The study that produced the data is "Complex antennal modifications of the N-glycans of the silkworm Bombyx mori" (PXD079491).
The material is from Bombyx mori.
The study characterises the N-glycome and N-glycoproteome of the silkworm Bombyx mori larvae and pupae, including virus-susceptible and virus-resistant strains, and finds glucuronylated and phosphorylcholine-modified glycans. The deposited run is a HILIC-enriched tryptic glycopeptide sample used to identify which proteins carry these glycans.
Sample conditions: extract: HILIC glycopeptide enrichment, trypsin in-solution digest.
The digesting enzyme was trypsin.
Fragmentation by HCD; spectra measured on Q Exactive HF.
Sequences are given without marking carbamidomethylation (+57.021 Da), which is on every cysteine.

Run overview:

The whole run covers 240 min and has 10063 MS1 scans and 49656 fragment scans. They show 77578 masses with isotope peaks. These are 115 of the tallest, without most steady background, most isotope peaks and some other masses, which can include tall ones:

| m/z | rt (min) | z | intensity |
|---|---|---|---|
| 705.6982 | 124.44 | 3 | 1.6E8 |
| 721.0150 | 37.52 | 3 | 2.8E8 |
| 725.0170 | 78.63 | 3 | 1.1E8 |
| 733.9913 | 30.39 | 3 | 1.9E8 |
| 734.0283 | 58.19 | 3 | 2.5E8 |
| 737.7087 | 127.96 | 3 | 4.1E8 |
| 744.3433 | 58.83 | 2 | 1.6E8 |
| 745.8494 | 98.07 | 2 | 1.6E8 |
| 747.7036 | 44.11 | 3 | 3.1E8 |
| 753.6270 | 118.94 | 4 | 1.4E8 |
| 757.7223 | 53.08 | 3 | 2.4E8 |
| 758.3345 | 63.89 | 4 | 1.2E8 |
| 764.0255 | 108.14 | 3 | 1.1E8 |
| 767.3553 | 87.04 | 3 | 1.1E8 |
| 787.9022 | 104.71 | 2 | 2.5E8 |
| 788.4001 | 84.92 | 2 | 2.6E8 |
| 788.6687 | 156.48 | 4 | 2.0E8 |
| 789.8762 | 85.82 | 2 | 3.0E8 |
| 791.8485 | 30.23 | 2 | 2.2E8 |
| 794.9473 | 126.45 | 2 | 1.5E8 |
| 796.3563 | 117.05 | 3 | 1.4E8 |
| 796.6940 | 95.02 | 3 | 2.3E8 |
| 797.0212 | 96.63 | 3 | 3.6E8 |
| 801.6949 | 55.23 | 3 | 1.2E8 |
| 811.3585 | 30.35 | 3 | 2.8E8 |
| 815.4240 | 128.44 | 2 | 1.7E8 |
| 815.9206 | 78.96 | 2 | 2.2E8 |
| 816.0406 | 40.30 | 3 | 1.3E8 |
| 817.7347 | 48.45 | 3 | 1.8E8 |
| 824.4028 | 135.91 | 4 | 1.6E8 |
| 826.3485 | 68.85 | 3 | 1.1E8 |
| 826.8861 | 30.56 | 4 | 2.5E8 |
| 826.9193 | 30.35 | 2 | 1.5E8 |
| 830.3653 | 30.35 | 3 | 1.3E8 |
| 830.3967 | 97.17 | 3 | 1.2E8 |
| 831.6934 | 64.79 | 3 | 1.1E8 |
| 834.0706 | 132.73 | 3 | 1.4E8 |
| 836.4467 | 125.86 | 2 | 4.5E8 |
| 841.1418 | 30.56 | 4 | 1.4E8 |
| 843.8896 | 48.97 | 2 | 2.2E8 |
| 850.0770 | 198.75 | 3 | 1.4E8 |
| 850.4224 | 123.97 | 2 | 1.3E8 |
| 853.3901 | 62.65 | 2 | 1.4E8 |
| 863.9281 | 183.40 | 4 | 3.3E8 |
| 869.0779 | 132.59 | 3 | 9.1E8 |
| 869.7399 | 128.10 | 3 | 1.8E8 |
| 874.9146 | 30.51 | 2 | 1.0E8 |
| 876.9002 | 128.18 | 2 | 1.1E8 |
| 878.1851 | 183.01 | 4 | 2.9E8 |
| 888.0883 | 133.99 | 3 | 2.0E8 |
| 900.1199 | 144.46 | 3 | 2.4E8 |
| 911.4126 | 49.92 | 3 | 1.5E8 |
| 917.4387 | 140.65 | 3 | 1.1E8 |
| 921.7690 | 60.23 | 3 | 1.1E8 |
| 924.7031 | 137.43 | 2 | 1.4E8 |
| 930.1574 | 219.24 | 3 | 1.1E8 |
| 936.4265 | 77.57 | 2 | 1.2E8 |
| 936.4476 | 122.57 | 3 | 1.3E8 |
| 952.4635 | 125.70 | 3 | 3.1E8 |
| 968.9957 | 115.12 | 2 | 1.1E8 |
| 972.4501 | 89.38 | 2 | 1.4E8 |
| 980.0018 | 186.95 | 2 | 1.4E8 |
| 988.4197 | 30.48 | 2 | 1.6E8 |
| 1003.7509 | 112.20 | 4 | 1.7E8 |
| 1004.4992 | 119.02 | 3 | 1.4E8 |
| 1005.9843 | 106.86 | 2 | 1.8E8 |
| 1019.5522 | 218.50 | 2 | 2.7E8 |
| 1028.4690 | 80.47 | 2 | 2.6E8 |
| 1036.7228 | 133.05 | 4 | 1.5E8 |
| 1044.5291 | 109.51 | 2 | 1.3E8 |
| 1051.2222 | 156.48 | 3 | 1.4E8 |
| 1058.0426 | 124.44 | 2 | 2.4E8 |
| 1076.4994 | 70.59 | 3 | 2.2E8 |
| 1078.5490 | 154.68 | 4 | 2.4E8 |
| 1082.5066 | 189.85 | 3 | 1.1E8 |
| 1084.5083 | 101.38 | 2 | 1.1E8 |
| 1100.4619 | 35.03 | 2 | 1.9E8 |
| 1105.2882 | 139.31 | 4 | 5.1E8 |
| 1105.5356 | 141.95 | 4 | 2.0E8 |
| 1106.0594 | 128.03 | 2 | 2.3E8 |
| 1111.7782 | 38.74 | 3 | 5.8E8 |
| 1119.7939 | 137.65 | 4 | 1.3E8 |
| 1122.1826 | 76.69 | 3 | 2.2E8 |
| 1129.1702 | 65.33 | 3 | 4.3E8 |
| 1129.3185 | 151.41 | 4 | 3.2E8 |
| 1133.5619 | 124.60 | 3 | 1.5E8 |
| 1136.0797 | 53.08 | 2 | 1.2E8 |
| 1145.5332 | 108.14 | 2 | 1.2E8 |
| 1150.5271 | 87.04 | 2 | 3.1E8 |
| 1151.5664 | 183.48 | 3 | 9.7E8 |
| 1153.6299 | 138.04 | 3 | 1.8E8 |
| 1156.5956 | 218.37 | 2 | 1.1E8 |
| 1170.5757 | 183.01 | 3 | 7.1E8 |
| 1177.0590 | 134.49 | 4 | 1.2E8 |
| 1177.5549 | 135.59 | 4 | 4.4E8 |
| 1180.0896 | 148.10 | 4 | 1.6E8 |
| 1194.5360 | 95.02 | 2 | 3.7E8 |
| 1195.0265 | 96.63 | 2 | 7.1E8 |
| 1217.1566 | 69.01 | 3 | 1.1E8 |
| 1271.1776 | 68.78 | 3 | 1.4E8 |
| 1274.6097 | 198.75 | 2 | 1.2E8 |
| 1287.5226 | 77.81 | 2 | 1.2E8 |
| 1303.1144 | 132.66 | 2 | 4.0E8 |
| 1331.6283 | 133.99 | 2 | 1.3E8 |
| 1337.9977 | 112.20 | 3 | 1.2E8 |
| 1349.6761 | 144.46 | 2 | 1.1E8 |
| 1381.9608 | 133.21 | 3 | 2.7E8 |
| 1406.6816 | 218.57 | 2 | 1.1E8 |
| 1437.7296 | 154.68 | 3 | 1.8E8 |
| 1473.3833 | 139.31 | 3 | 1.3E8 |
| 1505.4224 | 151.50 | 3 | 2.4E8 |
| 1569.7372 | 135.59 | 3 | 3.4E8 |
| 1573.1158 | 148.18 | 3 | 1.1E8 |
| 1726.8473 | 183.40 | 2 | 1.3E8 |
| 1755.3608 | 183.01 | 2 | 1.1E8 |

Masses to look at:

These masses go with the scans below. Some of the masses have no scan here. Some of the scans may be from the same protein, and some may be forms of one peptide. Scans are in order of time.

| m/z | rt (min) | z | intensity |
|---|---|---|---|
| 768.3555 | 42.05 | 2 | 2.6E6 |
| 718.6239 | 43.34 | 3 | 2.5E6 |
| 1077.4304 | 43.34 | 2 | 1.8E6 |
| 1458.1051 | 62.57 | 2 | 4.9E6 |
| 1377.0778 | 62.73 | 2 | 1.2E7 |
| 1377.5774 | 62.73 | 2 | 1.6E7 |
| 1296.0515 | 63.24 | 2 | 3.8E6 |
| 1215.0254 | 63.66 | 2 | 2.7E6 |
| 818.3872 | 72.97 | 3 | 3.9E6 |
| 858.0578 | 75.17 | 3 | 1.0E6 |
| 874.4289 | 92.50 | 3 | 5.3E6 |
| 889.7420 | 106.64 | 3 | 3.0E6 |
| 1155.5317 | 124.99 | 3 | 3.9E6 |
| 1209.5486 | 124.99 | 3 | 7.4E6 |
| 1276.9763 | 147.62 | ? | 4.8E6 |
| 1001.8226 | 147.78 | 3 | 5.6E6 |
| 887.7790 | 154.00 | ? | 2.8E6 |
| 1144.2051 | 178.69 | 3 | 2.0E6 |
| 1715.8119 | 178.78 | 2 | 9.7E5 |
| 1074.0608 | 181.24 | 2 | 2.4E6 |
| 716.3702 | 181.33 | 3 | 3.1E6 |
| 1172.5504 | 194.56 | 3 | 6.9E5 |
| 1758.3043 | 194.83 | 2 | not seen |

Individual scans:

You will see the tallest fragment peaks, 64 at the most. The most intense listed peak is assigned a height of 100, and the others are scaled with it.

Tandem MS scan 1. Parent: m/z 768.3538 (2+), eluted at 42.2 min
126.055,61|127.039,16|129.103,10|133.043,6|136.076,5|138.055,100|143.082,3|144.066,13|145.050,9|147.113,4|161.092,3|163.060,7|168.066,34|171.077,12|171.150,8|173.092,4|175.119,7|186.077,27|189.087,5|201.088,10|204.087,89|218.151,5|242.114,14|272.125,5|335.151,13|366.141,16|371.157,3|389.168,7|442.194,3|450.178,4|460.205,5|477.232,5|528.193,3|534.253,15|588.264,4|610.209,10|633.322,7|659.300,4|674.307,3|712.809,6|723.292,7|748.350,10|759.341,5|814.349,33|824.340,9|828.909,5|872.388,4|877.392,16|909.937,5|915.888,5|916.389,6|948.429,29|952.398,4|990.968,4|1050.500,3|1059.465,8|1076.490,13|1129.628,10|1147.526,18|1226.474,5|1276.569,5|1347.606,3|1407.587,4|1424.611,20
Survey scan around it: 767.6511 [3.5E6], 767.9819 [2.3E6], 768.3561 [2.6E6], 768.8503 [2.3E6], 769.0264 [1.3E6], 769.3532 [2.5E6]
Ranking: {"STAEAQAEDVGSGDAK": 0.99}
Protein: Translocation protein SEC62 (A0A8R2AH69)
Annotated peaks:
| m/z | ion |
|---|---|
| 147.113 | y1 |
| 218.151 | y2 |
| 477.232 | y5 |
| 534.253 | y6 |
| 633.322 | y7 |
| 748.350 | y8 |
| 877.392 | y9 |
| 948.429 | y10 |
| 1076.490 | y11 |
| 1147.526 | y12 |
| 1276.569 | y13 |
| 1347.606 | y14 |
| 674.307 | y14^2+ |
| 189.087 | b2 |
| 389.168 | b4 |
| 460.205 | b5 |
| 588.264 | b6 |
| 659.300 | b7 |
| 1059.465 | b11 |
| 129.103 | y1-18 |
| 171.077 | b2-18 |
| 242.114 | b3-18 |
| 371.157 | b4-18 |
| 442.194 | b5-18 |
| 161.092 | a2 |
| 759.341 | p-18^2+ |
| 272.125 | AEA internal |

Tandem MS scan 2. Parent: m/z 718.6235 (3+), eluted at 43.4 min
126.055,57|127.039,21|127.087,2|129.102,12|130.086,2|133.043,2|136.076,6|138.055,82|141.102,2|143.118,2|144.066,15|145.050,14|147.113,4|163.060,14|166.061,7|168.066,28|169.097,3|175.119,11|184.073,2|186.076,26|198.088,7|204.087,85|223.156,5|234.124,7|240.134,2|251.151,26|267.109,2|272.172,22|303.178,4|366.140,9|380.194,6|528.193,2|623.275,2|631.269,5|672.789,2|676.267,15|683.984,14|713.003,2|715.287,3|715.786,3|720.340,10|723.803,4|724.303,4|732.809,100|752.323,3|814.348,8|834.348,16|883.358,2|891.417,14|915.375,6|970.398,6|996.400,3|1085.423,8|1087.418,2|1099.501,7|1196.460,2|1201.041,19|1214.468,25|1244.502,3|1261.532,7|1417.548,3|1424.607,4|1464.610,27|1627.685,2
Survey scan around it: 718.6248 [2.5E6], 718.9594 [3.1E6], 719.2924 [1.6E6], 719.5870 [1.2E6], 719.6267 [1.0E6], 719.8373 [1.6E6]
Ranking: {"LHEDSMEMN[+892.3172]R": 0.90}
Protein: Laminin subunit gamma-1 (A0A8R2ALQ3)
Annotated peaks:
| m/z | ion |
|---|---|
| 175.119 | y1 |
| 251.151 | b2 |
| 380.194 | b3 |
| 1087.418 | b9 |
| 223.156 | a2 |
| 138.055 | HexNAc fragment oxonium |
| 144.066 | HexNAc fragment oxonium |
| 168.066 | HexNAc-2H2O oxonium |
| 186.076 | HexNAc-H2O oxonium |
| 204.087 | HexNAc oxonium |
| 366.140 | HexHexNAc oxonium |
| 528.193 | Hex2HexNAc oxonium |
| 631.269 | Y0^2+ |
| 732.809 | Y1^2+ |
| 834.348 | Y2^2+ |
| 915.375 | Y3^2+ |
| 996.400 | Y4^2+ |
| 1261.532 | Y0 |
| 1464.610 | Y1 |
| 267.109 | HE internal |

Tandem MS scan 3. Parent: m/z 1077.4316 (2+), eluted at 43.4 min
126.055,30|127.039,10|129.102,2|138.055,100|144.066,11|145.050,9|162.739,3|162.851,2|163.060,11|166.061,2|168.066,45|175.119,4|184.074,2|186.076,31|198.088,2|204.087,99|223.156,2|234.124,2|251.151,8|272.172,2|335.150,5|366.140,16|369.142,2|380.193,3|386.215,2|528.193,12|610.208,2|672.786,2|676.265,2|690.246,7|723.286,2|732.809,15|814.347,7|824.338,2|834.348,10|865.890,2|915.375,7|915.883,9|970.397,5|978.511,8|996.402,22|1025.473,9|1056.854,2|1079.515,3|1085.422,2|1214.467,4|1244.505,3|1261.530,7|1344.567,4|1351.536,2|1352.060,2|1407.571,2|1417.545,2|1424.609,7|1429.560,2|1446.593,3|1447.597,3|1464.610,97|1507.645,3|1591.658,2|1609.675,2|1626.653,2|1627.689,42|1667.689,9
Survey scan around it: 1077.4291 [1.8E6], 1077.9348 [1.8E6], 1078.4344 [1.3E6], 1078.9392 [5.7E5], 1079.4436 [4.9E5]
Ranking: {"LHEDSMEMNR, glycosylated (about 892 Da of glycan, composition uncertain)": 0.90}
Protein: Laminin subunit gamma-1 (A0A8R2ALQ3)
Annotated peaks:
| m/z | ion |
|---|---|
| 175.119 | y1 |
| 251.151 | b2 |
| 380.193 | b3 |
| 824.338 | b7-18 |
| 223.156 | a2 |
| 138.055 | HexNAc fragment oxonium |
| 144.066 | HexNAc fragment oxonium |
| 168.066 | HexNAc-2H2O oxonium |
| 186.076 | HexNAc-H2O oxonium |
| 204.087 | HexNAc oxonium |
| 366.140 | HexHexNAc oxonium |
| 528.193 | Hex2HexNAc oxonium |
| 732.809 | Y1^2+ |
| 834.348 | Y2^2+ |
| 915.375 | Y3^2+ |
| 996.402 | Y4^2+ |
| 1261.530 | Y0 |
| 1464.610 | Y1 |
| 1667.689 | Y2 |
| 915.883 | Y3^2+ iso1 |

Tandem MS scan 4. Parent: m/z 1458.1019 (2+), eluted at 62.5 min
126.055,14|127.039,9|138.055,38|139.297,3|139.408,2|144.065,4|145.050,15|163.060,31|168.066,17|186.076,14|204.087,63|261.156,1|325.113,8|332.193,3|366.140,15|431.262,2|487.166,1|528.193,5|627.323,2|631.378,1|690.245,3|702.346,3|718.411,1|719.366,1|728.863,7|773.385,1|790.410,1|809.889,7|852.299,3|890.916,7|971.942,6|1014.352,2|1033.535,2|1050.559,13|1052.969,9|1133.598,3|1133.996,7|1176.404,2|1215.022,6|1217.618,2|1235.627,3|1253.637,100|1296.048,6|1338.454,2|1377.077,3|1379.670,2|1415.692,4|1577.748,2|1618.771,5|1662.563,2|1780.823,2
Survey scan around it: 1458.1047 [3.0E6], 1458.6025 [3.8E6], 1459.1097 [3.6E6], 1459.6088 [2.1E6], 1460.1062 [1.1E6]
Ranking: {"AFN[+1864.6342]SSLVANK": 0.90}
Protein: Laminin subunit gamma-1 (A0A8R2ALQ3)
Annotated peaks:
| m/z | ion |
|---|---|
| 261.156 | y2 |
| 332.193 | y3 |
| 431.262 | y4 |
| 631.378 | y6 |
| 718.411 | y7 |
| 790.410 | b8 |
| 702.346 | b7-17 |
| 773.385 | b8-17 |
| 138.055 | HexNAc fragment oxonium |
| 144.065 | HexNAc fragment oxonium |
| 168.066 | HexNAc-2H2O oxonium |
| 186.076 | HexNAc-H2O oxonium |
| 204.087 | HexNAc oxonium |
| 366.140 | HexHexNAc oxonium |
| 528.193 | Hex2HexNAc oxonium |
| 627.323 | Y1^2+ |
| 728.863 | Y2^2+ |
| 809.889 | Y3^2+ |
| 890.916 | Y4^2+ |
| 971.942 | Y5^2+ |
| 1050.559 | Y0 |
| 1253.637 | Y1 |
| 1618.771 | Y3 |
| 1780.823 | Y4 |

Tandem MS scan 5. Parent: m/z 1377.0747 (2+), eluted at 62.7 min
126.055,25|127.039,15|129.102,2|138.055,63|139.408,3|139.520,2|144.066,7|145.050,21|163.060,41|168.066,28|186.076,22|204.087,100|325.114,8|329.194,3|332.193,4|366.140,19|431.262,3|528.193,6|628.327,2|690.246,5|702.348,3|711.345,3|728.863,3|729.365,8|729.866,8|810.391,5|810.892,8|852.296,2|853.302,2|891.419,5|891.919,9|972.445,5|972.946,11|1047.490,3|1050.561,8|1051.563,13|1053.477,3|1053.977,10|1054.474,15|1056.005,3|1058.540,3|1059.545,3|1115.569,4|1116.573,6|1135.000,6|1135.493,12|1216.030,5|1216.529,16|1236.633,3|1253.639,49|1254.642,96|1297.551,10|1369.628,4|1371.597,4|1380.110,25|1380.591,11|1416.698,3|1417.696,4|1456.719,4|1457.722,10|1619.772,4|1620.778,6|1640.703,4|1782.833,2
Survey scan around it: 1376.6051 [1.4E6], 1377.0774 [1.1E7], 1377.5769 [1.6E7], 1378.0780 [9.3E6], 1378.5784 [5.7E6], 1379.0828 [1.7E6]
Ranking: {"AFN[+1702.5813]SSLVANK": 0.90}
Protein: Laminin subunit gamma-1 (A0A8R2ALQ3)
Annotated peaks:
| m/z | ion |
|---|---|
| 332.193 | y3 |
| 431.262 | y4 |
| 129.102 | y1-18 |
| 702.348 | b7-17 |
| 138.055 | HexNAc fragment oxonium |
| 144.066 | HexNAc fragment oxonium |
| 168.066 | HexNAc-2H2O oxonium |
| 186.076 | HexNAc-H2O oxonium |
| 204.087 | HexNAc oxonium |
| 366.140 | HexHexNAc oxonium |
| 528.193 | Hex2HexNAc oxonium |
| 728.863 | Y2^2+ |
| 1050.561 | Y0 |
| 1253.639 | Y1 |
| 1456.719 | Y2 |

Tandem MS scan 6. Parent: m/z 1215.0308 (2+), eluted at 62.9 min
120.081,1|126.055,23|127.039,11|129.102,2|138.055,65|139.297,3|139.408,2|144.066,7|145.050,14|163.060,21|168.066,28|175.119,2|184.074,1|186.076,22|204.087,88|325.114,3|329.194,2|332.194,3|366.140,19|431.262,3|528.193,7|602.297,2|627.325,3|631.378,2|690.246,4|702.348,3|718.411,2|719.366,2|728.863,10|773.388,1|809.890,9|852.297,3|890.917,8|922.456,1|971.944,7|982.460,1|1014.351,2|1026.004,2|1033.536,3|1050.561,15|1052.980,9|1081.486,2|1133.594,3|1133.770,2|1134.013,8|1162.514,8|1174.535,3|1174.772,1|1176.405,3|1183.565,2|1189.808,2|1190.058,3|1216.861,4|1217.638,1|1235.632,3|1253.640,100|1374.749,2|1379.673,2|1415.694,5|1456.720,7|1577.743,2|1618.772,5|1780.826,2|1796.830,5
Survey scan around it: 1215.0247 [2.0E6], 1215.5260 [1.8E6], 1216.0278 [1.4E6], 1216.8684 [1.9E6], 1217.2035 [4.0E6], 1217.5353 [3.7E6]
Ranking: {"AFNSSLVANK, glycosylated (about 1378 Da of glycan, composition uncertain)": 0.90}
Protein: Laminin subunit gamma-1 (A0A8R2ALQ3)
Annotated peaks:
| m/z | ion |
|---|---|
| 332.194 | y3 |
| 431.262 | y4 |
| 631.378 | y6 |
| 718.411 | y7 |
| 129.102 | y1-18 |
| 602.297 | b6-18 |
| 702.348 | b7-17 |
| 773.388 | b8-17 |
| 138.055 | HexNAc fragment oxonium |
| 144.066 | HexNAc fragment oxonium |
| 168.066 | HexNAc-2H2O oxonium |
| 186.076 | HexNAc-H2O oxonium |
| 204.087 | HexNAc oxonium |
| 366.140 | HexHexNAc oxonium |
| 528.193 | Hex2HexNAc oxonium |
| 627.325 | Y1^2+ |
| 728.863 | Y2^2+ |
| 809.890 | Y3^2+ |
| 890.917 | Y4^2+ |
| 971.944 | Y5^2+ |
| 1050.561 | Y0 |
| 1253.640 | Y1 |
| 1456.720 | Y2 |
| 1618.772 | Y3 |
| 1780.826 | Y4 |
| 120.081 | immonium F |

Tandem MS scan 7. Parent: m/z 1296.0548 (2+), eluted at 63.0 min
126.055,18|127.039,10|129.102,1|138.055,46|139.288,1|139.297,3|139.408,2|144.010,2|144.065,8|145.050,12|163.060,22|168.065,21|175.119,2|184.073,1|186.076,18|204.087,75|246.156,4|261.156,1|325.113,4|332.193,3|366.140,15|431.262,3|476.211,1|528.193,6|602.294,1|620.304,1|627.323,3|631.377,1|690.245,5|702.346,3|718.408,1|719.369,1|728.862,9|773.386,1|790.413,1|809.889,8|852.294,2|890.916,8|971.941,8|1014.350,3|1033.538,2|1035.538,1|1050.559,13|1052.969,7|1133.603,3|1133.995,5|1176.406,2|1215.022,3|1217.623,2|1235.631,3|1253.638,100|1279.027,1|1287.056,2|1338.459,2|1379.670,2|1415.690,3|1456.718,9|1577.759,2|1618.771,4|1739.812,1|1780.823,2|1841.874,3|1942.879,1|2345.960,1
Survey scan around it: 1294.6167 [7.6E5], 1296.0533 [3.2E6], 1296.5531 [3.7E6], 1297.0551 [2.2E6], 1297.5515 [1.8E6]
Ranking: {"AFN[+1540.5285]SSLVANK": 0.90}
Protein: Laminin subunit gamma-1 (A0A8R2ALQ3)
Annotated peaks:
| m/z | ion |
|---|---|
| 261.156 | y2 |
| 332.193 | y3 |
| 431.262 | y4 |
| 631.377 | y6 |
| 718.408 | y7 |
| 620.304 | b6 |
| 719.369 | b7 |
| 790.413 | b8 |
| 129.102 | y1-18 |
| 602.294 | b6-18 |
| 702.346 | b7-17 |
| 773.386 | b8-17 |
| 138.055 | HexNAc fragment oxonium |
| 144.065 | HexNAc fragment oxonium |
| 168.065 | HexNAc-2H2O oxonium |
| 186.076 | HexNAc-H2O oxonium |
| 204.087 | HexNAc oxonium |
| 366.140 | HexHexNAc oxonium |
| 528.193 | Hex2HexNAc oxonium |
| 627.323 | Y1^2+ |
| 728.862 | Y2^2+ |
| 809.889 | Y3^2+ |
| 890.916 | Y4^2+ |
| 971.941 | Y5^2+ |
| 1050.559 | Y0 |
| 1253.638 | Y1 |
| 1456.718 | Y2 |
| 1618.771 | Y3 |
| 1780.823 | Y4 |
| 1942.879 | Y5 |

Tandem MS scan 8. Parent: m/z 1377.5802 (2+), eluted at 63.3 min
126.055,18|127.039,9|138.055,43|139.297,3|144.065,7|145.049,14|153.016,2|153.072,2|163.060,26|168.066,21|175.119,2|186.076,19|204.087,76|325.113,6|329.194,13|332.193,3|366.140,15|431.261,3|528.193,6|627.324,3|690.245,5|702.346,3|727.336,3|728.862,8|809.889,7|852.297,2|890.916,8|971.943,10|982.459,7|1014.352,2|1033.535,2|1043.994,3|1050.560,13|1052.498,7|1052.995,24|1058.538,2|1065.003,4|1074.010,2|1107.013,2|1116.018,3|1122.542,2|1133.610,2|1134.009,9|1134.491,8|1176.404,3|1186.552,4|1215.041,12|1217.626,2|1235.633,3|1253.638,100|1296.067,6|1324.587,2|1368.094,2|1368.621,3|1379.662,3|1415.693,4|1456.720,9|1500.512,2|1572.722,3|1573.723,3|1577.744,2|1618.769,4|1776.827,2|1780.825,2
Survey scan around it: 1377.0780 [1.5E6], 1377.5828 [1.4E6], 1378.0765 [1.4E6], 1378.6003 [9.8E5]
Ranking: {"AFN[+1702.5813]SSLVANK via the M+1 peak": 0.90}
Protein: Laminin subunit gamma-1 (A0A8R2ALQ3)
Annotated peaks:
| m/z | ion |
|---|---|
| 332.193 | y3 |
| 431.261 | y4 |
| 702.346 | b7-17 |
| 138.055 | HexNAc fragment oxonium |
| 144.065 | HexNAc fragment oxonium |
| 168.066 | HexNAc-2H2O oxonium |
| 186.076 | HexNAc-H2O oxonium |
| 204.087 | HexNAc oxonium |
| 366.140 | HexHexNAc oxonium |
| 528.193 | Hex2HexNAc oxonium |
| 627.324 | Y1^2+ |
| 728.862 | Y2^2+ |
| 809.889 | Y3^2+ |
| 890.916 | Y4^2+ |
| 971.943 | Y5^2+ |
| 1050.560 | Y0 |
| 1253.638 | Y1 |
| 1456.720 | Y2 |
| 1618.769 | Y3 |
| 1780.825 | Y4 |

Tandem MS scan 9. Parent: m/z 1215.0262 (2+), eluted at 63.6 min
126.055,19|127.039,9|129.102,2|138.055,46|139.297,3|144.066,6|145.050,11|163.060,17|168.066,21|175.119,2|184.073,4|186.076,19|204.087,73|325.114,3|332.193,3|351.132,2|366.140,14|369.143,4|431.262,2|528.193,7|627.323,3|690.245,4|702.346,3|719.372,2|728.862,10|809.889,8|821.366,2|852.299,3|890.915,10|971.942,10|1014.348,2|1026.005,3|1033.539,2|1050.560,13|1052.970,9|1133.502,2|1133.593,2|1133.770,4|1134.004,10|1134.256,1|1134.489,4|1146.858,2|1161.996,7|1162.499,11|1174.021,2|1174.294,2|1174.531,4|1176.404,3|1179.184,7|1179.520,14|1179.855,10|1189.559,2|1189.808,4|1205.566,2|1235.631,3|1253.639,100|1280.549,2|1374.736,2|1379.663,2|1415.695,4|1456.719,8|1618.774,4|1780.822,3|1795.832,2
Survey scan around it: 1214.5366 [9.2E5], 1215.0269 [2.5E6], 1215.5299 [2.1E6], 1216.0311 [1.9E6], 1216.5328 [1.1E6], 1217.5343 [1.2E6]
Ranking: {"AFN[+1378.4757]SSLVANK": 0.90}
Protein: Laminin subunit gamma-1 (A0A8R2ALQ3)
Annotated peaks:
| m/z | ion |
|---|---|
| 332.193 | y3 |
| 431.262 | y4 |
| 719.372 | b7 |
| 129.102 | y1-18 |
| 702.346 | b7-17 |
| 138.055 | HexNAc fragment oxonium |
| 144.066 | HexNAc fragment oxonium |
| 168.066 | HexNAc-2H2O oxonium |
| 186.076 | HexNAc-H2O oxonium |
| 204.087 | HexNAc oxonium |
| 366.140 | HexHexNAc oxonium |
| 528.193 | Hex2HexNAc oxonium |
| 627.323 | Y1^2+ |
| 728.862 | Y2^2+ |
| 809.889 | Y3^2+ |
| 890.915 | Y4^2+ |
| 971.942 | Y5^2+ |
| 1050.560 | Y0 |
| 1253.639 | Y1 |
| 1456.719 | Y2 |
| 1618.774 | Y3 |
| 1780.822 | Y4 |

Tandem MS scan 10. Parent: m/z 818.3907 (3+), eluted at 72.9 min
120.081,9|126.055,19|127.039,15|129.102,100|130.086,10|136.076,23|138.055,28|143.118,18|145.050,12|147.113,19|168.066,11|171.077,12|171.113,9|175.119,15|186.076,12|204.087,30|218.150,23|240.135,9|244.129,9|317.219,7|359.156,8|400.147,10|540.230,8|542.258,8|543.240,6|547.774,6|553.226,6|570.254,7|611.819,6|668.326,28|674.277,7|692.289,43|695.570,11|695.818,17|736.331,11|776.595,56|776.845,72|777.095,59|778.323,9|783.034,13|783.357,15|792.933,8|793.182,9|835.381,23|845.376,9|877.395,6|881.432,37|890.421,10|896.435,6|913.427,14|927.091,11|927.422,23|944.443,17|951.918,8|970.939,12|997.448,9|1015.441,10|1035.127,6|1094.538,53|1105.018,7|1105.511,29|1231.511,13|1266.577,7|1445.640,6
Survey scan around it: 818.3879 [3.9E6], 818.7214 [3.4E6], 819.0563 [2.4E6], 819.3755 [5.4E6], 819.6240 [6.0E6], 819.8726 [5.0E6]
Ranking: {"KDDFGEPPESEKPTSEEYAVAK": 0.99}
Protein: Translocation protein SEC62 (A0A8R2AH69)
Annotated peaks:
| m/z | ion |
|---|---|
| 147.113 | y1 |
| 218.150 | y2 |
| 317.219 | y3 |
| 896.435 | y8 |
| 1094.538 | y10 |
| 547.774 | y10^2+ |
| 611.819 | y11^2+ |
| 881.432 | y16^2+ |
| 1105.511 | y20^2+ |
| 244.129 | b2 |
| 359.156 | b3 |
| 692.289 | b6 |
| 1015.441 | b9 |
| 1231.511 | b11 |
| 951.918 | b17^2+ |
| 129.102 | y1-18 |
| 130.086 | y1-17 |
| 171.077 | b3-18^2+ |
| 674.277 | b6-18 |
| 540.230 | PPESE internal |
| 668.326 | PPESEK internal |
| 120.081 | immonium F |
| 136.076 | immonium Y |

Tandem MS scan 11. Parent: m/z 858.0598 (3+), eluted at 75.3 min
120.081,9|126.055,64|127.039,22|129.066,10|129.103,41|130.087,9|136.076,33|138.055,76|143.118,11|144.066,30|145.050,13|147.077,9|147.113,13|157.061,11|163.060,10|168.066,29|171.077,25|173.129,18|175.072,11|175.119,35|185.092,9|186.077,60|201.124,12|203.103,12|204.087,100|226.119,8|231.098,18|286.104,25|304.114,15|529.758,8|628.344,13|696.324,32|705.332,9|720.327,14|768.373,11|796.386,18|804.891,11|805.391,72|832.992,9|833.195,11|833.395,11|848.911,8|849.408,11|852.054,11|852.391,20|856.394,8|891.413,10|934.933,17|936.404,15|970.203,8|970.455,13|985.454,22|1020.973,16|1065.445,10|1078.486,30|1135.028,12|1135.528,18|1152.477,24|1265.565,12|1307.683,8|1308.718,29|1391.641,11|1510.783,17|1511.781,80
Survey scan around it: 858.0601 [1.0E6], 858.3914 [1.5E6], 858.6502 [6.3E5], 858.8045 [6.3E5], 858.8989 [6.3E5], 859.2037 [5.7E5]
Ranking: {"SSELDATSATTDKLSESESENSQR": 0.99}
Protein: Translocation protein SEC62 (A0A8R2AH69)
Annotated peaks:
| m/z | ion |
|---|---|
| 175.119 | y1 |
| 720.327 | y6 |
| 936.404 | y8 |
| 1065.445 | y9 |
| 1152.477 | y10 |
| 1265.565 | y11 |
| 891.413 | y16^2+ |
| 934.933 | y17^2+ |
| 985.454 | y18^2+ |
| 1020.973 | y19^2+ |
| 1078.486 | y20^2+ |
| 1135.028 | y21^2+ |
| 175.072 | b2 |
| 304.114 | b3 |
| 157.061 | b2-18 |
| 286.104 | b3-18 |
| 147.077 | a2 |
| 852.054 | p-18^3+ |
| 852.391 | p-18^3+ iso1 |
| 1135.528 | y21^2+ iso1 |

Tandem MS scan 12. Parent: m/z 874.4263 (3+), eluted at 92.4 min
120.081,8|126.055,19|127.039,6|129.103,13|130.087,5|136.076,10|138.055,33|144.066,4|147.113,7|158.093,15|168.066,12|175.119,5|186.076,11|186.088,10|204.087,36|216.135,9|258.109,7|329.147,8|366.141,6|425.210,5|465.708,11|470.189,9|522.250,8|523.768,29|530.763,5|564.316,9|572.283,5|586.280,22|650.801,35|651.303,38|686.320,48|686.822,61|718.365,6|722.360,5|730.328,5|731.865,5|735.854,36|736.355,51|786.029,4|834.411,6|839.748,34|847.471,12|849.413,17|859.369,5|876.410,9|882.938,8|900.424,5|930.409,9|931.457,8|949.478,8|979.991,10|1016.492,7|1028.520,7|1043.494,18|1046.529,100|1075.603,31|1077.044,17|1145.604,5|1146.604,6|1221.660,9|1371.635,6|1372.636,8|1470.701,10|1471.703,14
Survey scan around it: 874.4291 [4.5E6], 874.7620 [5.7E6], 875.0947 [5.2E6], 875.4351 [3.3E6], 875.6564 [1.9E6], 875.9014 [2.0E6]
Ranking: {"DPQEPPPPPPPEKPWSEEESPVR": 0.60, "YEVYAM[+15.9949]DVLISTGEAVGREMDTR": 0.05}
Protein: Thioredoxin domain-containing protein (A0A8R2DM14), if the peptide is right
Annotated peaks (top candidate):
| m/z | ion |
|---|---|
| 175.119 | y1 |
| 470.189 | b4 |
| 158.093 | y1-17 |

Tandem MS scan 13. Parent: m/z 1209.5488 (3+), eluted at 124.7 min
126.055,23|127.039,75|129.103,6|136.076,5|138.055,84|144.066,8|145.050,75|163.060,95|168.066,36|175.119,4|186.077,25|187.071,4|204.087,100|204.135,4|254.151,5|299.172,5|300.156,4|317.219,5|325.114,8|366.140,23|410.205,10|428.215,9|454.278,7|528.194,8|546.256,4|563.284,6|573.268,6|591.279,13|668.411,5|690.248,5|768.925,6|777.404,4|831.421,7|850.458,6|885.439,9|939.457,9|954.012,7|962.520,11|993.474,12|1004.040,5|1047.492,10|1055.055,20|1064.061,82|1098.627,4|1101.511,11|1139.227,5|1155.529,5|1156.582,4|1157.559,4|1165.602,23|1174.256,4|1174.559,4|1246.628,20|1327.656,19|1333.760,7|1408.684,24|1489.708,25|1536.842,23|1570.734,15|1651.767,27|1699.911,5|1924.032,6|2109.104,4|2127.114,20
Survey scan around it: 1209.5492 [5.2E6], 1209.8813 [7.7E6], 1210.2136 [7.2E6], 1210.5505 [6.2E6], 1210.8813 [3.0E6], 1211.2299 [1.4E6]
Ranking: {"EGIQYPNQVN[+1702.5813]LTLHLGK": 0.90}
Protein: Laminin subunit gamma-1 (A0A8R2ALQ3)
Annotated peaks:
| m/z | ion |
|---|---|
| 204.135 | y2 |
| 317.219 | y3 |
| 454.278 | y4 |
| 668.411 | y6 |
| 1333.760 | y12 |
| 187.071 | b2 |
| 300.156 | b3 |
| 428.215 | b4 |
| 591.279 | b5 |
| 129.103 | y1-18 |
| 410.205 | b4-18 |
| 573.268 | b5-18 |
| 563.284 | a5 |
| 138.055 | HexNAc fragment oxonium |
| 144.066 | HexNAc fragment oxonium |
| 168.066 | HexNAc-2H2O oxonium |
| 186.077 | HexNAc-H2O oxonium |
| 204.087 | HexNAc oxonium |
| 366.140 | HexHexNAc oxonium |
| 528.194 | Hex2HexNAc oxonium |
| 777.404 | Y2^3+ |
| 831.421 | Y3^3+ |
| 885.439 | Y4^3+ |
| 939.457 | Y5^3+ |
| 962.520 | Y0^2+ |
| 1064.061 | Y1^2+ |
| 1165.602 | Y2^2+ |
| 1246.628 | Y3^2+ |
| 1327.656 | Y4^2+ |
| 1408.684 | Y5^2+ |
| 1924.032 | Y0 |
| 2127.114 | Y1 |
| 299.172 | GIQ internal |
| 136.076 | immonium Y |

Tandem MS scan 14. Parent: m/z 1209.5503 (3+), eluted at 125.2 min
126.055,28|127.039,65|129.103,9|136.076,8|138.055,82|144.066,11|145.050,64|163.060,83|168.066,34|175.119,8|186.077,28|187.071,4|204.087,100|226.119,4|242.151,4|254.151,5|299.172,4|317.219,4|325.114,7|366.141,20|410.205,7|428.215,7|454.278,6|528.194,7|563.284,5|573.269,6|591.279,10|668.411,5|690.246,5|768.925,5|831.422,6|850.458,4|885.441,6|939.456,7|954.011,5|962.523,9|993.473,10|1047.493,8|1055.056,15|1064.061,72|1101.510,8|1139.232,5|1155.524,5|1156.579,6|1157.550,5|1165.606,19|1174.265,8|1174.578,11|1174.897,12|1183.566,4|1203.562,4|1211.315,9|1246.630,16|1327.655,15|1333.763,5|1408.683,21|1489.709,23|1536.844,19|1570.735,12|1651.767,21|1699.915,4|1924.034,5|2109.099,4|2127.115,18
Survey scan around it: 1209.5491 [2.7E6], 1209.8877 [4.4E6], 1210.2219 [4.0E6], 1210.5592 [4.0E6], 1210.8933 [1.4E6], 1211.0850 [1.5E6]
Ranking: {"EGIQYPNQVNLTLHLGK carrying about 1703 Da of N-glycan of unsettled composition": 0.90}
Protein: Laminin subunit gamma-1 (A0A8R2ALQ3)
Annotated peaks:
| m/z | ion |
|---|---|
| 317.219 | y3 |
| 454.278 | y4 |
| 668.411 | y6 |
| 1333.763 | y12 |
| 187.071 | b2 |
| 428.215 | b4 |
| 591.279 | b5 |
| 129.103 | y1-18 |
| 410.205 | b4-18 |
| 573.269 | b5-18 |
| 563.284 | a5 |
| 138.055 | HexNAc fragment oxonium |
| 144.066 | HexNAc fragment oxonium |
| 168.066 | HexNAc-2H2O oxonium |
| 186.077 | HexNAc-H2O oxonium |
| 204.087 | HexNAc oxonium |
| 366.141 | HexHexNAc oxonium |
| 528.194 | Hex2HexNAc oxonium |
| 831.422 | Y3^3+ |
| 885.441 | Y4^3+ |
| 939.456 | Y5^3+ |
| 962.523 | Y0^2+ |
| 1064.061 | Y1^2+ |
| 1165.606 | Y2^2+ |
| 1246.630 | Y3^2+ |
| 1327.655 | Y4^2+ |
| 1408.683 | Y5^2+ |
| 1924.034 | Y0 |
| 2127.115 | Y1 |
| 242.151 | IQ internal |
| 299.172 | GIQ internal |
| 136.076 | immonium Y |

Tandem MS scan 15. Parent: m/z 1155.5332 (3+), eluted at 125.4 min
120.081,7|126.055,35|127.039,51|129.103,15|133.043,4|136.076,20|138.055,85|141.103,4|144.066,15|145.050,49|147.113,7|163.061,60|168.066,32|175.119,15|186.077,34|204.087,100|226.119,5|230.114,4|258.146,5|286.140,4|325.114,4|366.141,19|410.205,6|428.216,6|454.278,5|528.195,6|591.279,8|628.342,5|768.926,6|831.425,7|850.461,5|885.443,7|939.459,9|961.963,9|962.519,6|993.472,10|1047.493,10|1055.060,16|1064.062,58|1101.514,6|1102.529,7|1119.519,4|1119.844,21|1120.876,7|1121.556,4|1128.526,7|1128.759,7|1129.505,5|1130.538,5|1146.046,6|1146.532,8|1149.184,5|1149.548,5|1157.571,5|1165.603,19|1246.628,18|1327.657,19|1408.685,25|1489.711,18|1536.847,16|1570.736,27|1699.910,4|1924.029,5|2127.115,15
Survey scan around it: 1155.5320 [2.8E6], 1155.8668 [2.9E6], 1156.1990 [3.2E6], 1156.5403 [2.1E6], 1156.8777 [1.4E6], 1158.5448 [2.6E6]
Ranking: {"EGIQYPNQVNLTLHLGK carrying about 1541 Da of N-glycan of unsettled composition": 0.90}
Protein: Laminin subunit gamma-1 (A0A8R2ALQ3)
Annotated peaks:
| m/z | ion |
|---|---|
| 147.113 | y1 |
| 454.278 | y4 |
| 428.216 | b4 |
| 591.279 | b5 |
| 129.103 | y1-18 |
| 410.205 | b4-18 |
| 138.055 | HexNAc fragment oxonium |
| 144.066 | HexNAc fragment oxonium |
| 168.066 | HexNAc-2H2O oxonium |
| 186.077 | HexNAc-H2O oxonium |
| 204.087 | HexNAc oxonium |
| 366.141 | HexHexNAc oxonium |
| 528.195 | Hex2HexNAc oxonium |
| 831.425 | Y3^3+ |
| 885.443 | Y4^3+ |
| 939.459 | Y5^3+ |
| 962.519 | Y0^2+ |
| 1064.062 | Y1^2+ |
| 1165.603 | Y2^2+ |
| 1246.628 | Y3^2+ |
| 1327.657 | Y4^2+ |
| 1408.685 | Y5^2+ |
| 1924.029 | Y0 |
| 2127.115 | Y1 |
| 136.076 | immonium Y |

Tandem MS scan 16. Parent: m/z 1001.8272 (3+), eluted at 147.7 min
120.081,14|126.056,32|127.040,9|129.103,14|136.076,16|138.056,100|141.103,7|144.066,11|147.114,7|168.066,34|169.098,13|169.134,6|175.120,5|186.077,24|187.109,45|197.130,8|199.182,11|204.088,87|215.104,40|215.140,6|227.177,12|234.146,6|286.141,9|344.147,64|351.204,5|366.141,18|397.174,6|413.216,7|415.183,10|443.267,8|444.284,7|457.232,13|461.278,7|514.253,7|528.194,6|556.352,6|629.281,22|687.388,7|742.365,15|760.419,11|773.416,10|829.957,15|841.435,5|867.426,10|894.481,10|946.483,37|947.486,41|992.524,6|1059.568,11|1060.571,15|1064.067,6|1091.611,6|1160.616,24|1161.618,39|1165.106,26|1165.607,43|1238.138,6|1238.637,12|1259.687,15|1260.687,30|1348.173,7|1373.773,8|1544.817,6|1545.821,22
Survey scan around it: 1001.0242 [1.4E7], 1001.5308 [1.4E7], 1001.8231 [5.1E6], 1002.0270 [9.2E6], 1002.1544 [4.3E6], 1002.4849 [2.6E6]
Ranking: {"ILFSILGVNSTNPDEIHEK plus an N-glycan near 876 Da; its composition is open, taking the precursor as the M+1 isotope peak": 0.90}
Protein: Carboxylic ester hydrolase (JHE, Q8WSJ5)
Annotated peaks:
| m/z | ion |
|---|---|
| 147.114 | y1 |
| 413.216 | y3 |
| 867.426 | y7 |
| 227.177 | b2 |
| 461.278 | b4 |
| 129.103 | y1-18 |
| 443.267 | b4-18 |
| 556.352 | b5-18 |
| 199.182 | a2 |
| 138.056 | HexNAc fragment oxonium |
| 144.066 | HexNAc fragment oxonium |
| 168.066 | HexNAc-2H2O oxonium |
| 186.077 | HexNAc-H2O oxonium |
| 204.088 | HexNAc oxonium |
| 366.141 | HexHexNAc oxonium |
| 528.194 | Hex2HexNAc oxonium |
| 1165.106 | Y1^2+ |
| 1238.138 | Y1+Fuc^2+ |
| 120.081 | immonium F |
| 1165.607 | Y1^2+ iso1 |
| 1238.637 | Y1+Fuc^2+ iso1 |

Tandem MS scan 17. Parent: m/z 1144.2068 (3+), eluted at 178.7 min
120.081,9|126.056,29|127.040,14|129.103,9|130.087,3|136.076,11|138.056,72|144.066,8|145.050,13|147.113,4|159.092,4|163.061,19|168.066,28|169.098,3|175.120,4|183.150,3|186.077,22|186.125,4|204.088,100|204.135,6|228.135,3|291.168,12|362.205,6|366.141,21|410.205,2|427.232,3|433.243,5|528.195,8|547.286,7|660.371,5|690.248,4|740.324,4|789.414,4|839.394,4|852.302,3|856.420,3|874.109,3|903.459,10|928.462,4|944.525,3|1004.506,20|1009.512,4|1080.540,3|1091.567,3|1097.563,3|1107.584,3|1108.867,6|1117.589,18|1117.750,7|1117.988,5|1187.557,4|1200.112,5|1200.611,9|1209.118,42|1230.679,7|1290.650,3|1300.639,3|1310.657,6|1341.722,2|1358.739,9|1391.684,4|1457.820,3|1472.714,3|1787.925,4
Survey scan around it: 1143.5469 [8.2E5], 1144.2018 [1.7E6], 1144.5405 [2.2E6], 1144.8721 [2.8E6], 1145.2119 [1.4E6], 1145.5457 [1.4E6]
Ranking: {"QANISNEVQILTNELNAASGK with an N-glycan of about 1216 Da, composition not settled": 0.90}
Protein: Laminin subunit gamma-1 (A0A8R2ALQ3)
Annotated peaks:
| m/z | ion |
|---|---|
| 147.113 | y1 |
| 204.135 | y2 |
| 291.168 | y3 |
| 362.205 | y4 |
| 433.243 | y5 |
| 547.286 | y6 |
| 660.371 | y7 |
| 789.414 | y8 |
| 903.459 | y9 |
| 1004.506 | y10 |
| 1117.589 | y11 |
| 1230.679 | y12 |
| 1358.739 | y13 |
| 1787.925 | y17 |
| 427.232 | b4 |
| 856.420 | b8 |
| 1097.563 | b10 |
| 129.103 | y1-18 |
| 130.087 | y1-17 |
| 186.125 | y2-18 |
| 410.205 | b4-17 |
| 740.324 | b7-17 |
| 839.394 | b8-17 |
| 1080.540 | b10-17 |
| 138.056 | HexNAc fragment oxonium |
| 144.066 | HexNAc fragment oxonium |
| 168.066 | HexNAc-2H2O oxonium |
| 186.077 | HexNAc-H2O oxonium |
| 204.088 | HexNAc oxonium |
| 366.141 | HexHexNAc oxonium |
| 528.195 | Hex2HexNAc oxonium |
| 874.109 | Y2^3+ |
| 1107.584 | Y0^2+ |
| 1209.118 | Y1^2+ |
| 1310.657 | Y2^2+ |
| 1391.684 | Y3^2+ |
| 1472.714 | Y4^2+ |
| 228.135 | NI internal |

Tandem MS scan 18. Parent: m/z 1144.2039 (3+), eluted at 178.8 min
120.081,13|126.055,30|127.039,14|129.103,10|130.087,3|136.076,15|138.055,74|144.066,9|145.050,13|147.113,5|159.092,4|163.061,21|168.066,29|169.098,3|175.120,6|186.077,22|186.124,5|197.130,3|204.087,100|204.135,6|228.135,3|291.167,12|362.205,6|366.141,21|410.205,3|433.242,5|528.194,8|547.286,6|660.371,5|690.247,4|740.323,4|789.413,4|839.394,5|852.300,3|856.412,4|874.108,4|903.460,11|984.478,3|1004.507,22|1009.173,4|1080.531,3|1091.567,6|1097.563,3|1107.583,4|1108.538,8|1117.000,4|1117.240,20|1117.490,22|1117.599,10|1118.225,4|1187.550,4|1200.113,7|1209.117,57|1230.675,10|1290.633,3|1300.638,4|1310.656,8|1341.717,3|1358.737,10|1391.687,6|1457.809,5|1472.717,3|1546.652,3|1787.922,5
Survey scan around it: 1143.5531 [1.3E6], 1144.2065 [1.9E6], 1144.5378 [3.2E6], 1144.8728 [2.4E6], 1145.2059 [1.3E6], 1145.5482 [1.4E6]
Ranking: {"QANISNEVQILTNELNAASGK carrying about 1216 Da of N-glycan of unsettled composition": 0.90}
Protein: Laminin subunit gamma-1 (A0A8R2ALQ3)
Annotated peaks:
| m/z | ion |
|---|---|
| 147.113 | y1 |
| 204.135 | y2 |
| 291.167 | y3 |
| 362.205 | y4 |
| 433.242 | y5 |
| 547.286 | y6 |
| 660.371 | y7 |
| 789.413 | y8 |
| 903.460 | y9 |
| 1004.507 | y10 |
| 1117.599 | y11 |
| 1230.675 | y12 |
| 1358.737 | y13 |
| 1457.809 | y14 |
| 1787.922 | y17 |
| 856.412 | b8 |
| 984.478 | b9 |
| 1097.563 | b10 |
| 129.103 | y1-18 |
| 130.087 | y1-17 |
| 186.124 | y2-18 |
| 1341.717 | y13-17 |
| 410.205 | b4-17 |
| 740.323 | b7-17 |
| 839.394 | b8-17 |
| 1080.531 | b10-17 |
| 138.055 | HexNAc fragment oxonium |
| 144.066 | HexNAc fragment oxonium |
| 168.066 | HexNAc-2H2O oxonium |
| 186.077 | HexNAc-H2O oxonium |
| 204.087 | HexNAc oxonium |
| 366.141 | HexHexNAc oxonium |
| 528.194 | Hex2HexNAc oxonium |
| 874.108 | Y2^3+ |
| 1107.583 | Y0^2+ |
| 1209.117 | Y1^2+ |
| 1310.656 | Y2^2+ |
| 1391.687 | Y3^2+ |
| 1472.717 | Y4^2+ |
| 228.135 | NI internal |

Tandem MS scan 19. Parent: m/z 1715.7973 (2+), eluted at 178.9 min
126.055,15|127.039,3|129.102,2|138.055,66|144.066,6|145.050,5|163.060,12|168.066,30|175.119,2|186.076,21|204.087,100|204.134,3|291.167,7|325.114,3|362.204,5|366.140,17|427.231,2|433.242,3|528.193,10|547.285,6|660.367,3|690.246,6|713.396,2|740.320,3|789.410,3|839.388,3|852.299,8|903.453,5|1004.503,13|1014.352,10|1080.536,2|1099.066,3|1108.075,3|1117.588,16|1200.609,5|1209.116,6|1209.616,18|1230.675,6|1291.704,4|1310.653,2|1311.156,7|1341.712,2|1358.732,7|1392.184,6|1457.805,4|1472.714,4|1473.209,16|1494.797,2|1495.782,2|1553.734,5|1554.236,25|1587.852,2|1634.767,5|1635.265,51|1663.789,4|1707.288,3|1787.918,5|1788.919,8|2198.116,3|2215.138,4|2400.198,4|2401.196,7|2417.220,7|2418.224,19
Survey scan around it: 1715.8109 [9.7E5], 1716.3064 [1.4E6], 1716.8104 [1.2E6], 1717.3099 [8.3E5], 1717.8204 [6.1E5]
Ranking: {"QANISNEVQILTNELNAASGK carrying about 1216 Da of N-glycan of unsettled composition": 0.90}
Protein: Laminin subunit gamma-1 (A0A8R2ALQ3)
Annotated peaks:
| m/z | ion |
|---|---|
| 204.134 | y2 |
| 291.167 | y3 |
| 362.204 | y4 |
| 433.242 | y5 |
| 547.285 | y6 |
| 660.367 | y7 |
| 789.410 | y8 |
| 903.453 | y9 |
| 1004.503 | y10 |
| 1117.588 | y11 |
| 1230.675 | y12 |
| 1358.732 | y13 |
| 1457.805 | y14 |
| 1787.918 | y17 |
| 427.231 | b4 |
| 129.102 | y1-18 |
| 1341.712 | y13-17 |
| 740.320 | b7-17 |
| 839.388 | b8-17 |
| 1080.536 | b10-17 |
| 138.055 | HexNAc fragment oxonium |
| 144.066 | HexNAc fragment oxonium |
| 168.066 | HexNAc-2H2O oxonium |
| 186.076 | HexNAc-H2O oxonium |
| 204.087 | HexNAc oxonium |
| 366.140 | HexHexNAc oxonium |
| 528.193 | Hex2HexNAc oxonium |
| 1209.116 | Y1^2+ |
| 1310.653 | Y2^2+ |
| 1472.714 | Y4^2+ |
| 1553.734 | Y5^2+ |
| 2417.220 | Y1 |
| 1788.919 | y17 iso1 |
| 2418.224 | Y1 iso1 |

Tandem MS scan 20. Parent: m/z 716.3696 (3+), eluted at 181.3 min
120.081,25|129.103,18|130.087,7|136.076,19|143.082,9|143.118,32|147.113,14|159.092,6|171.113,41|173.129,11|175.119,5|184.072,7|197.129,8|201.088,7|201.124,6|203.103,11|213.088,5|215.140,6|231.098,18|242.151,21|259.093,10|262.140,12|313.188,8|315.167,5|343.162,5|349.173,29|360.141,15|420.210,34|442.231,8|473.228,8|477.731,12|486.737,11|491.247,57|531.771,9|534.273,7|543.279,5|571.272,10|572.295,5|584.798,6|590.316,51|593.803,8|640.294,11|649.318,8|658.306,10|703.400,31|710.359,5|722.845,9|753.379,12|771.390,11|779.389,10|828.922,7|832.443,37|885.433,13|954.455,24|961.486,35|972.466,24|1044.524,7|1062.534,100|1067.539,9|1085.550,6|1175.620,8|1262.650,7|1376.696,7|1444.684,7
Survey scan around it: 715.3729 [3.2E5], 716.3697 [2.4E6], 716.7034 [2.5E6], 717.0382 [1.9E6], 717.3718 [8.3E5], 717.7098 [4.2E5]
Ranking: {"VAAAEESINSITEELVAASDK": 0.99}
Protein: Laminin subunit gamma-1 (A0A8R2ALQ3)
Annotated peaks:
| m/z | ion |
|---|---|
| 147.113 | y1 |
| 262.140 | y2 |
| 349.173 | y3 |
| 420.210 | y4 |
| 491.247 | y5 |
| 590.316 | y6 |
| 703.400 | y7 |
| 832.443 | y8 |
| 961.486 | y9 |
| 1062.534 | y10 |
| 531.771 | y10^2+ |
| 1175.620 | y11 |
| 1262.650 | y12 |
| 1376.696 | y13 |
| 171.113 | b2 |
| 242.151 | b3 |
| 313.188 | b4 |
| 442.231 | b5 |
| 571.272 | b6 |
| 658.306 | b7 |
| 771.390 | b8 |
| 885.433 | b9 |
| 972.466 | b10 |
| 1085.550 | b11 |
| 1444.684 | b14 |
| 129.103 | y1-18 |
| 130.087 | y1-17 |
| 1044.524 | y10-18 |
| 640.294 | b7-18 |
| 753.379 | b8-18 |
| 954.455 | b10-18 |
| 1067.539 | b11-18 |
| 143.118 | a2 |
| 543.279 | a6 |
| 710.359 | p-18^3+ |
| 143.082 | AA internal |
| 173.129 | SI-28 internal |
| 197.129 | IT-18 internal |
| 201.088 | AE internal |
| 201.124 | SI internal |
| 203.103 | TE-28 internal |
| 213.088 | TE-18 internal |
| 215.140 | IT internal |
| 231.098 | TE internal |
| 259.093 | EE internal |
| 315.167 | SIN internal |
| 343.162 | AAAE internal |
| 360.141 | TEE internal |
| 473.228 | ITEE internal |

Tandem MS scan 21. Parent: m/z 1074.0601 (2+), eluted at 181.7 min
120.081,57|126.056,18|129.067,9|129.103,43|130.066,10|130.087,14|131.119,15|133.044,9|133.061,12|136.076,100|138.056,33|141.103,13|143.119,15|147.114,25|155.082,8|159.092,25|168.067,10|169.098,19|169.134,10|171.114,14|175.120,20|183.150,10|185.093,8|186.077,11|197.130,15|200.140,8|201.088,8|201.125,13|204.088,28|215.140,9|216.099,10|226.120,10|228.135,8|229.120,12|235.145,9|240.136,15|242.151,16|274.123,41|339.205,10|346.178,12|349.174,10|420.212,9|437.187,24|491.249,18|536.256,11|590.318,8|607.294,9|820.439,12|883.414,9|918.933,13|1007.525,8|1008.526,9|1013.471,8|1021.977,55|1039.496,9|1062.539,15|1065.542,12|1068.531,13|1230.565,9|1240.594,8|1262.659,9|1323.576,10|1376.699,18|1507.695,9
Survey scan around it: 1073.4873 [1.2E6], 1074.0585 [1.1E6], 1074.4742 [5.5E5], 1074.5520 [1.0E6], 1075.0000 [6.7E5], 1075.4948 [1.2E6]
Same neutral mass as scan 20, in a different charge state and at about the same time. Shared peaks include scan 20's y1, y3, y4, y5, y6, y10, y12 and y13.
Ranking: {"VAAAEESINSITEELVAASDK": 0.99}
Protein: Laminin subunit gamma-1 (A0A8R2ALQ3)
Annotated peaks:
| m/z | ion |
|---|---|
| 147.114 | y1 |
| 349.174 | y3 |
| 420.212 | y4 |
| 491.249 | y5 |
| 590.318 | y6 |
| 1062.539 | y10 |
| 1262.659 | y12 |
| 1376.699 | y13 |
| 171.114 | b2 |
| 242.151 | b3 |
| 129.103 | y1-18 |
| 130.087 | y1-17 |
| 1068.531 | b11-17 |
| 143.119 | a2 |
| 1065.542 | p-17^2+ |

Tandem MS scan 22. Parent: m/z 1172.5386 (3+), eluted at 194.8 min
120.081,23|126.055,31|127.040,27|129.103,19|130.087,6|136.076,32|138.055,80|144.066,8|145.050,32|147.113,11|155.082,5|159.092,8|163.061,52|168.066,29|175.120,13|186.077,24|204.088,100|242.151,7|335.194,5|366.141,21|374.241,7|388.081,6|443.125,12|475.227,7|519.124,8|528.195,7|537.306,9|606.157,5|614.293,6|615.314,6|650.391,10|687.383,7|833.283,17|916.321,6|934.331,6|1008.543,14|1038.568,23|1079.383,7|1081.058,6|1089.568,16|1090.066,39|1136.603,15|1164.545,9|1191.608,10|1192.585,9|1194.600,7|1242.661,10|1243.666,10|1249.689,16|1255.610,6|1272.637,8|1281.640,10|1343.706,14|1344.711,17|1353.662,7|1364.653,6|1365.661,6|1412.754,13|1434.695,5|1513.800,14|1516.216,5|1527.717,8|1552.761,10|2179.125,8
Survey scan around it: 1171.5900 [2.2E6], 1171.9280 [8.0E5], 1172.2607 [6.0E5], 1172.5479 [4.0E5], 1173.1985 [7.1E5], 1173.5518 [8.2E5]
Ranking: no confident match

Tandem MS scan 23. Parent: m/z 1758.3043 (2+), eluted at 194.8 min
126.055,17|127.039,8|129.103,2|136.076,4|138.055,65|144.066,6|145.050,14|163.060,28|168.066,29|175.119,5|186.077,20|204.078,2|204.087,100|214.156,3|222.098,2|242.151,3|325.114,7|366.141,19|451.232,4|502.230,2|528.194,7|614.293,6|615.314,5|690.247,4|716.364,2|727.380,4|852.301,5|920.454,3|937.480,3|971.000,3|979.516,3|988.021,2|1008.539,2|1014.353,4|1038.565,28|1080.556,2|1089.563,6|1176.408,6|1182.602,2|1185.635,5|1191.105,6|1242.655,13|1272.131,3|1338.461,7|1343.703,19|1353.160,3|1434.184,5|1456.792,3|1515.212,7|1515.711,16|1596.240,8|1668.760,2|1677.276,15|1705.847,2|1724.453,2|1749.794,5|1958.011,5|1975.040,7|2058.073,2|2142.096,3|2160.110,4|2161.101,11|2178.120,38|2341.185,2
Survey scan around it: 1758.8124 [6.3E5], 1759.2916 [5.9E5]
Ranking: {"QLYNITGFPTLLYFER with an N-glycan of about 1541 Da, composition not settled": 0.90}
Protein: Thioredoxin domain-containing protein (A0A8R2DM14)
Annotated peaks:
| m/z | ion |
|---|---|
| 175.119 | y1 |
| 451.232 | y3 |
| 614.293 | y4 |
| 727.380 | y5 |
| 1038.565 | y8 |
| 1185.635 | y9 |
| 1242.655 | y10 |
| 1343.703 | y11 |
| 1456.792 | y12 |
| 242.151 | b2 |
| 937.480 | b8 |
| 502.230 | b4-17 |
| 615.314 | b5-17 |
| 716.364 | b6-17 |
| 920.454 | b8-17 |
| 214.156 | a2 |
| 138.055 | HexNAc fragment oxonium |
| 144.066 | HexNAc fragment oxonium |
| 168.066 | HexNAc-2H2O oxonium |
| 186.077 | HexNAc-H2O oxonium |
| 204.087 | HexNAc oxonium |
| 366.141 | HexHexNAc oxonium |
| 528.194 | Hex2HexNAc oxonium |
| 988.021 | Y0^2+ |
| 1089.563 | Y1^2+ |
| 1191.105 | Y2^2+ |
| 1272.131 | Y3^2+ |
| 1353.160 | Y4^2+ |
| 1434.184 | Y5^2+ |
| 1975.040 | Y0 |
| 2178.120 | Y1 |
| 136.076 | immonium Y |

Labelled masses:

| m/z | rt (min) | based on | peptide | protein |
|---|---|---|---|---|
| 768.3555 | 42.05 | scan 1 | STAEAQAEDVGSGDAK | Translocation protein SEC62 (A0A8R2AH69) |
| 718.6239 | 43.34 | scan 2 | LHEDSMEMN[+892.3172]R | Laminin subunit gamma-1 (A0A8R2ALQ3) |
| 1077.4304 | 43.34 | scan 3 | LHEDSMEMNR with an N-glycan of about 892 Da, composition not settled | Laminin subunit gamma-1 (A0A8R2ALQ3) |
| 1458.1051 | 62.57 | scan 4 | AFN[+1864.6342]SSLVANK | Laminin subunit gamma-1 (A0A8R2ALQ3) |
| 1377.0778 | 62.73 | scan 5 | AFN[+1702.5813]SSLVANK | Laminin subunit gamma-1 (A0A8R2ALQ3) |
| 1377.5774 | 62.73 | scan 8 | AFN[+1702.5813]SSLVANK via the M+1 peak | Laminin subunit gamma-1 (A0A8R2ALQ3) |
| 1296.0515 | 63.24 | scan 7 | AFN[+1540.5285]SSLVANK | Laminin subunit gamma-1 (A0A8R2ALQ3) |
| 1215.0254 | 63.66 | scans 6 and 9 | AFNSSLVANK carrying about 1378 Da of N-glycan of unsettled composition | Laminin subunit gamma-1 (A0A8R2ALQ3) |
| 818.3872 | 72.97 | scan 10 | KDDFGEPPESEKPTSEEYAVAK | Translocation protein SEC62 (A0A8R2AH69) |
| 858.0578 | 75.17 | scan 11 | SSELDATSATTDKLSESESENSQR | Translocation protein SEC62 (A0A8R2AH69) |
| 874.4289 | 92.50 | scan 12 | DPQEPPPPPPPEKPWSEEESPVR (uncertain) | Thioredoxin domain-containing protein (A0A8R2DM14), if the peptide is right |
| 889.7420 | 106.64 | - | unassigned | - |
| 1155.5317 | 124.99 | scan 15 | EGIQYPNQVNLTLHLGK, glycosylated (about 1541 Da of glycan, composition uncertain) | Laminin subunit gamma-1 (A0A8R2ALQ3) |
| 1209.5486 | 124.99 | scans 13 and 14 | EGIQYPNQVN[+1702.5813]LTLHLGK | Laminin subunit gamma-1 (A0A8R2ALQ3) |
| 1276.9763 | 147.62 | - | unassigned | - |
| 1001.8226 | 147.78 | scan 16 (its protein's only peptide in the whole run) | ILFSILGVNSTNPDEIHEK with an N-glycan of about 876 Da, composition not settled, taking the precursor as the M+1 isotope peak | JHE (rests on one peptide) |
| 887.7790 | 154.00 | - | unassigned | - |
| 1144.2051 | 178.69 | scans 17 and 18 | QANISNEVQILTNELNAASGK carrying about 1216 Da of N-glycan of unsettled composition | Laminin subunit gamma-1 (A0A8R2ALQ3) |
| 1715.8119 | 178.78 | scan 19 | QANISNEVQILTNELNAASGK, glycosylated (about 1216 Da of glycan, composition uncertain) | Laminin subunit gamma-1 (A0A8R2ALQ3) |
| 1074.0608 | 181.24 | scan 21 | VAAAEESINSITEELVAASDK | Laminin subunit gamma-1 (A0A8R2ALQ3) |
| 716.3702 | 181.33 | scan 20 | VAAAEESINSITEELVAASDK | Laminin subunit gamma-1 (A0A8R2ALQ3) |
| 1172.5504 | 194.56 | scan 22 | unassigned | - |
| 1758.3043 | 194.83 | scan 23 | QLYNITGFPTLLYFER with an N-glycan of about 1541 Da, composition not settled | Thioredoxin domain-containing protein (A0A8R2DM14) |

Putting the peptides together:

- Scans 1, 10 and 11: 3 peptides of Translocation protein SEC62 (A0A8R2AH69). These scans cover residues 11-32 and 309-348 of its 372 residues.
- Scans 2, 3, 4, 5, 6, 7, 8, 9, 13, 14, 15, 17, 18, 19, 20 and 21: 5 peptides of Laminin subunit gamma-1 (A0A8R2ALQ3). These scans cover residues 118-134, 1217-1226, 1235-1255, 1297-1306 and 1413-1433 of its 1635 residues.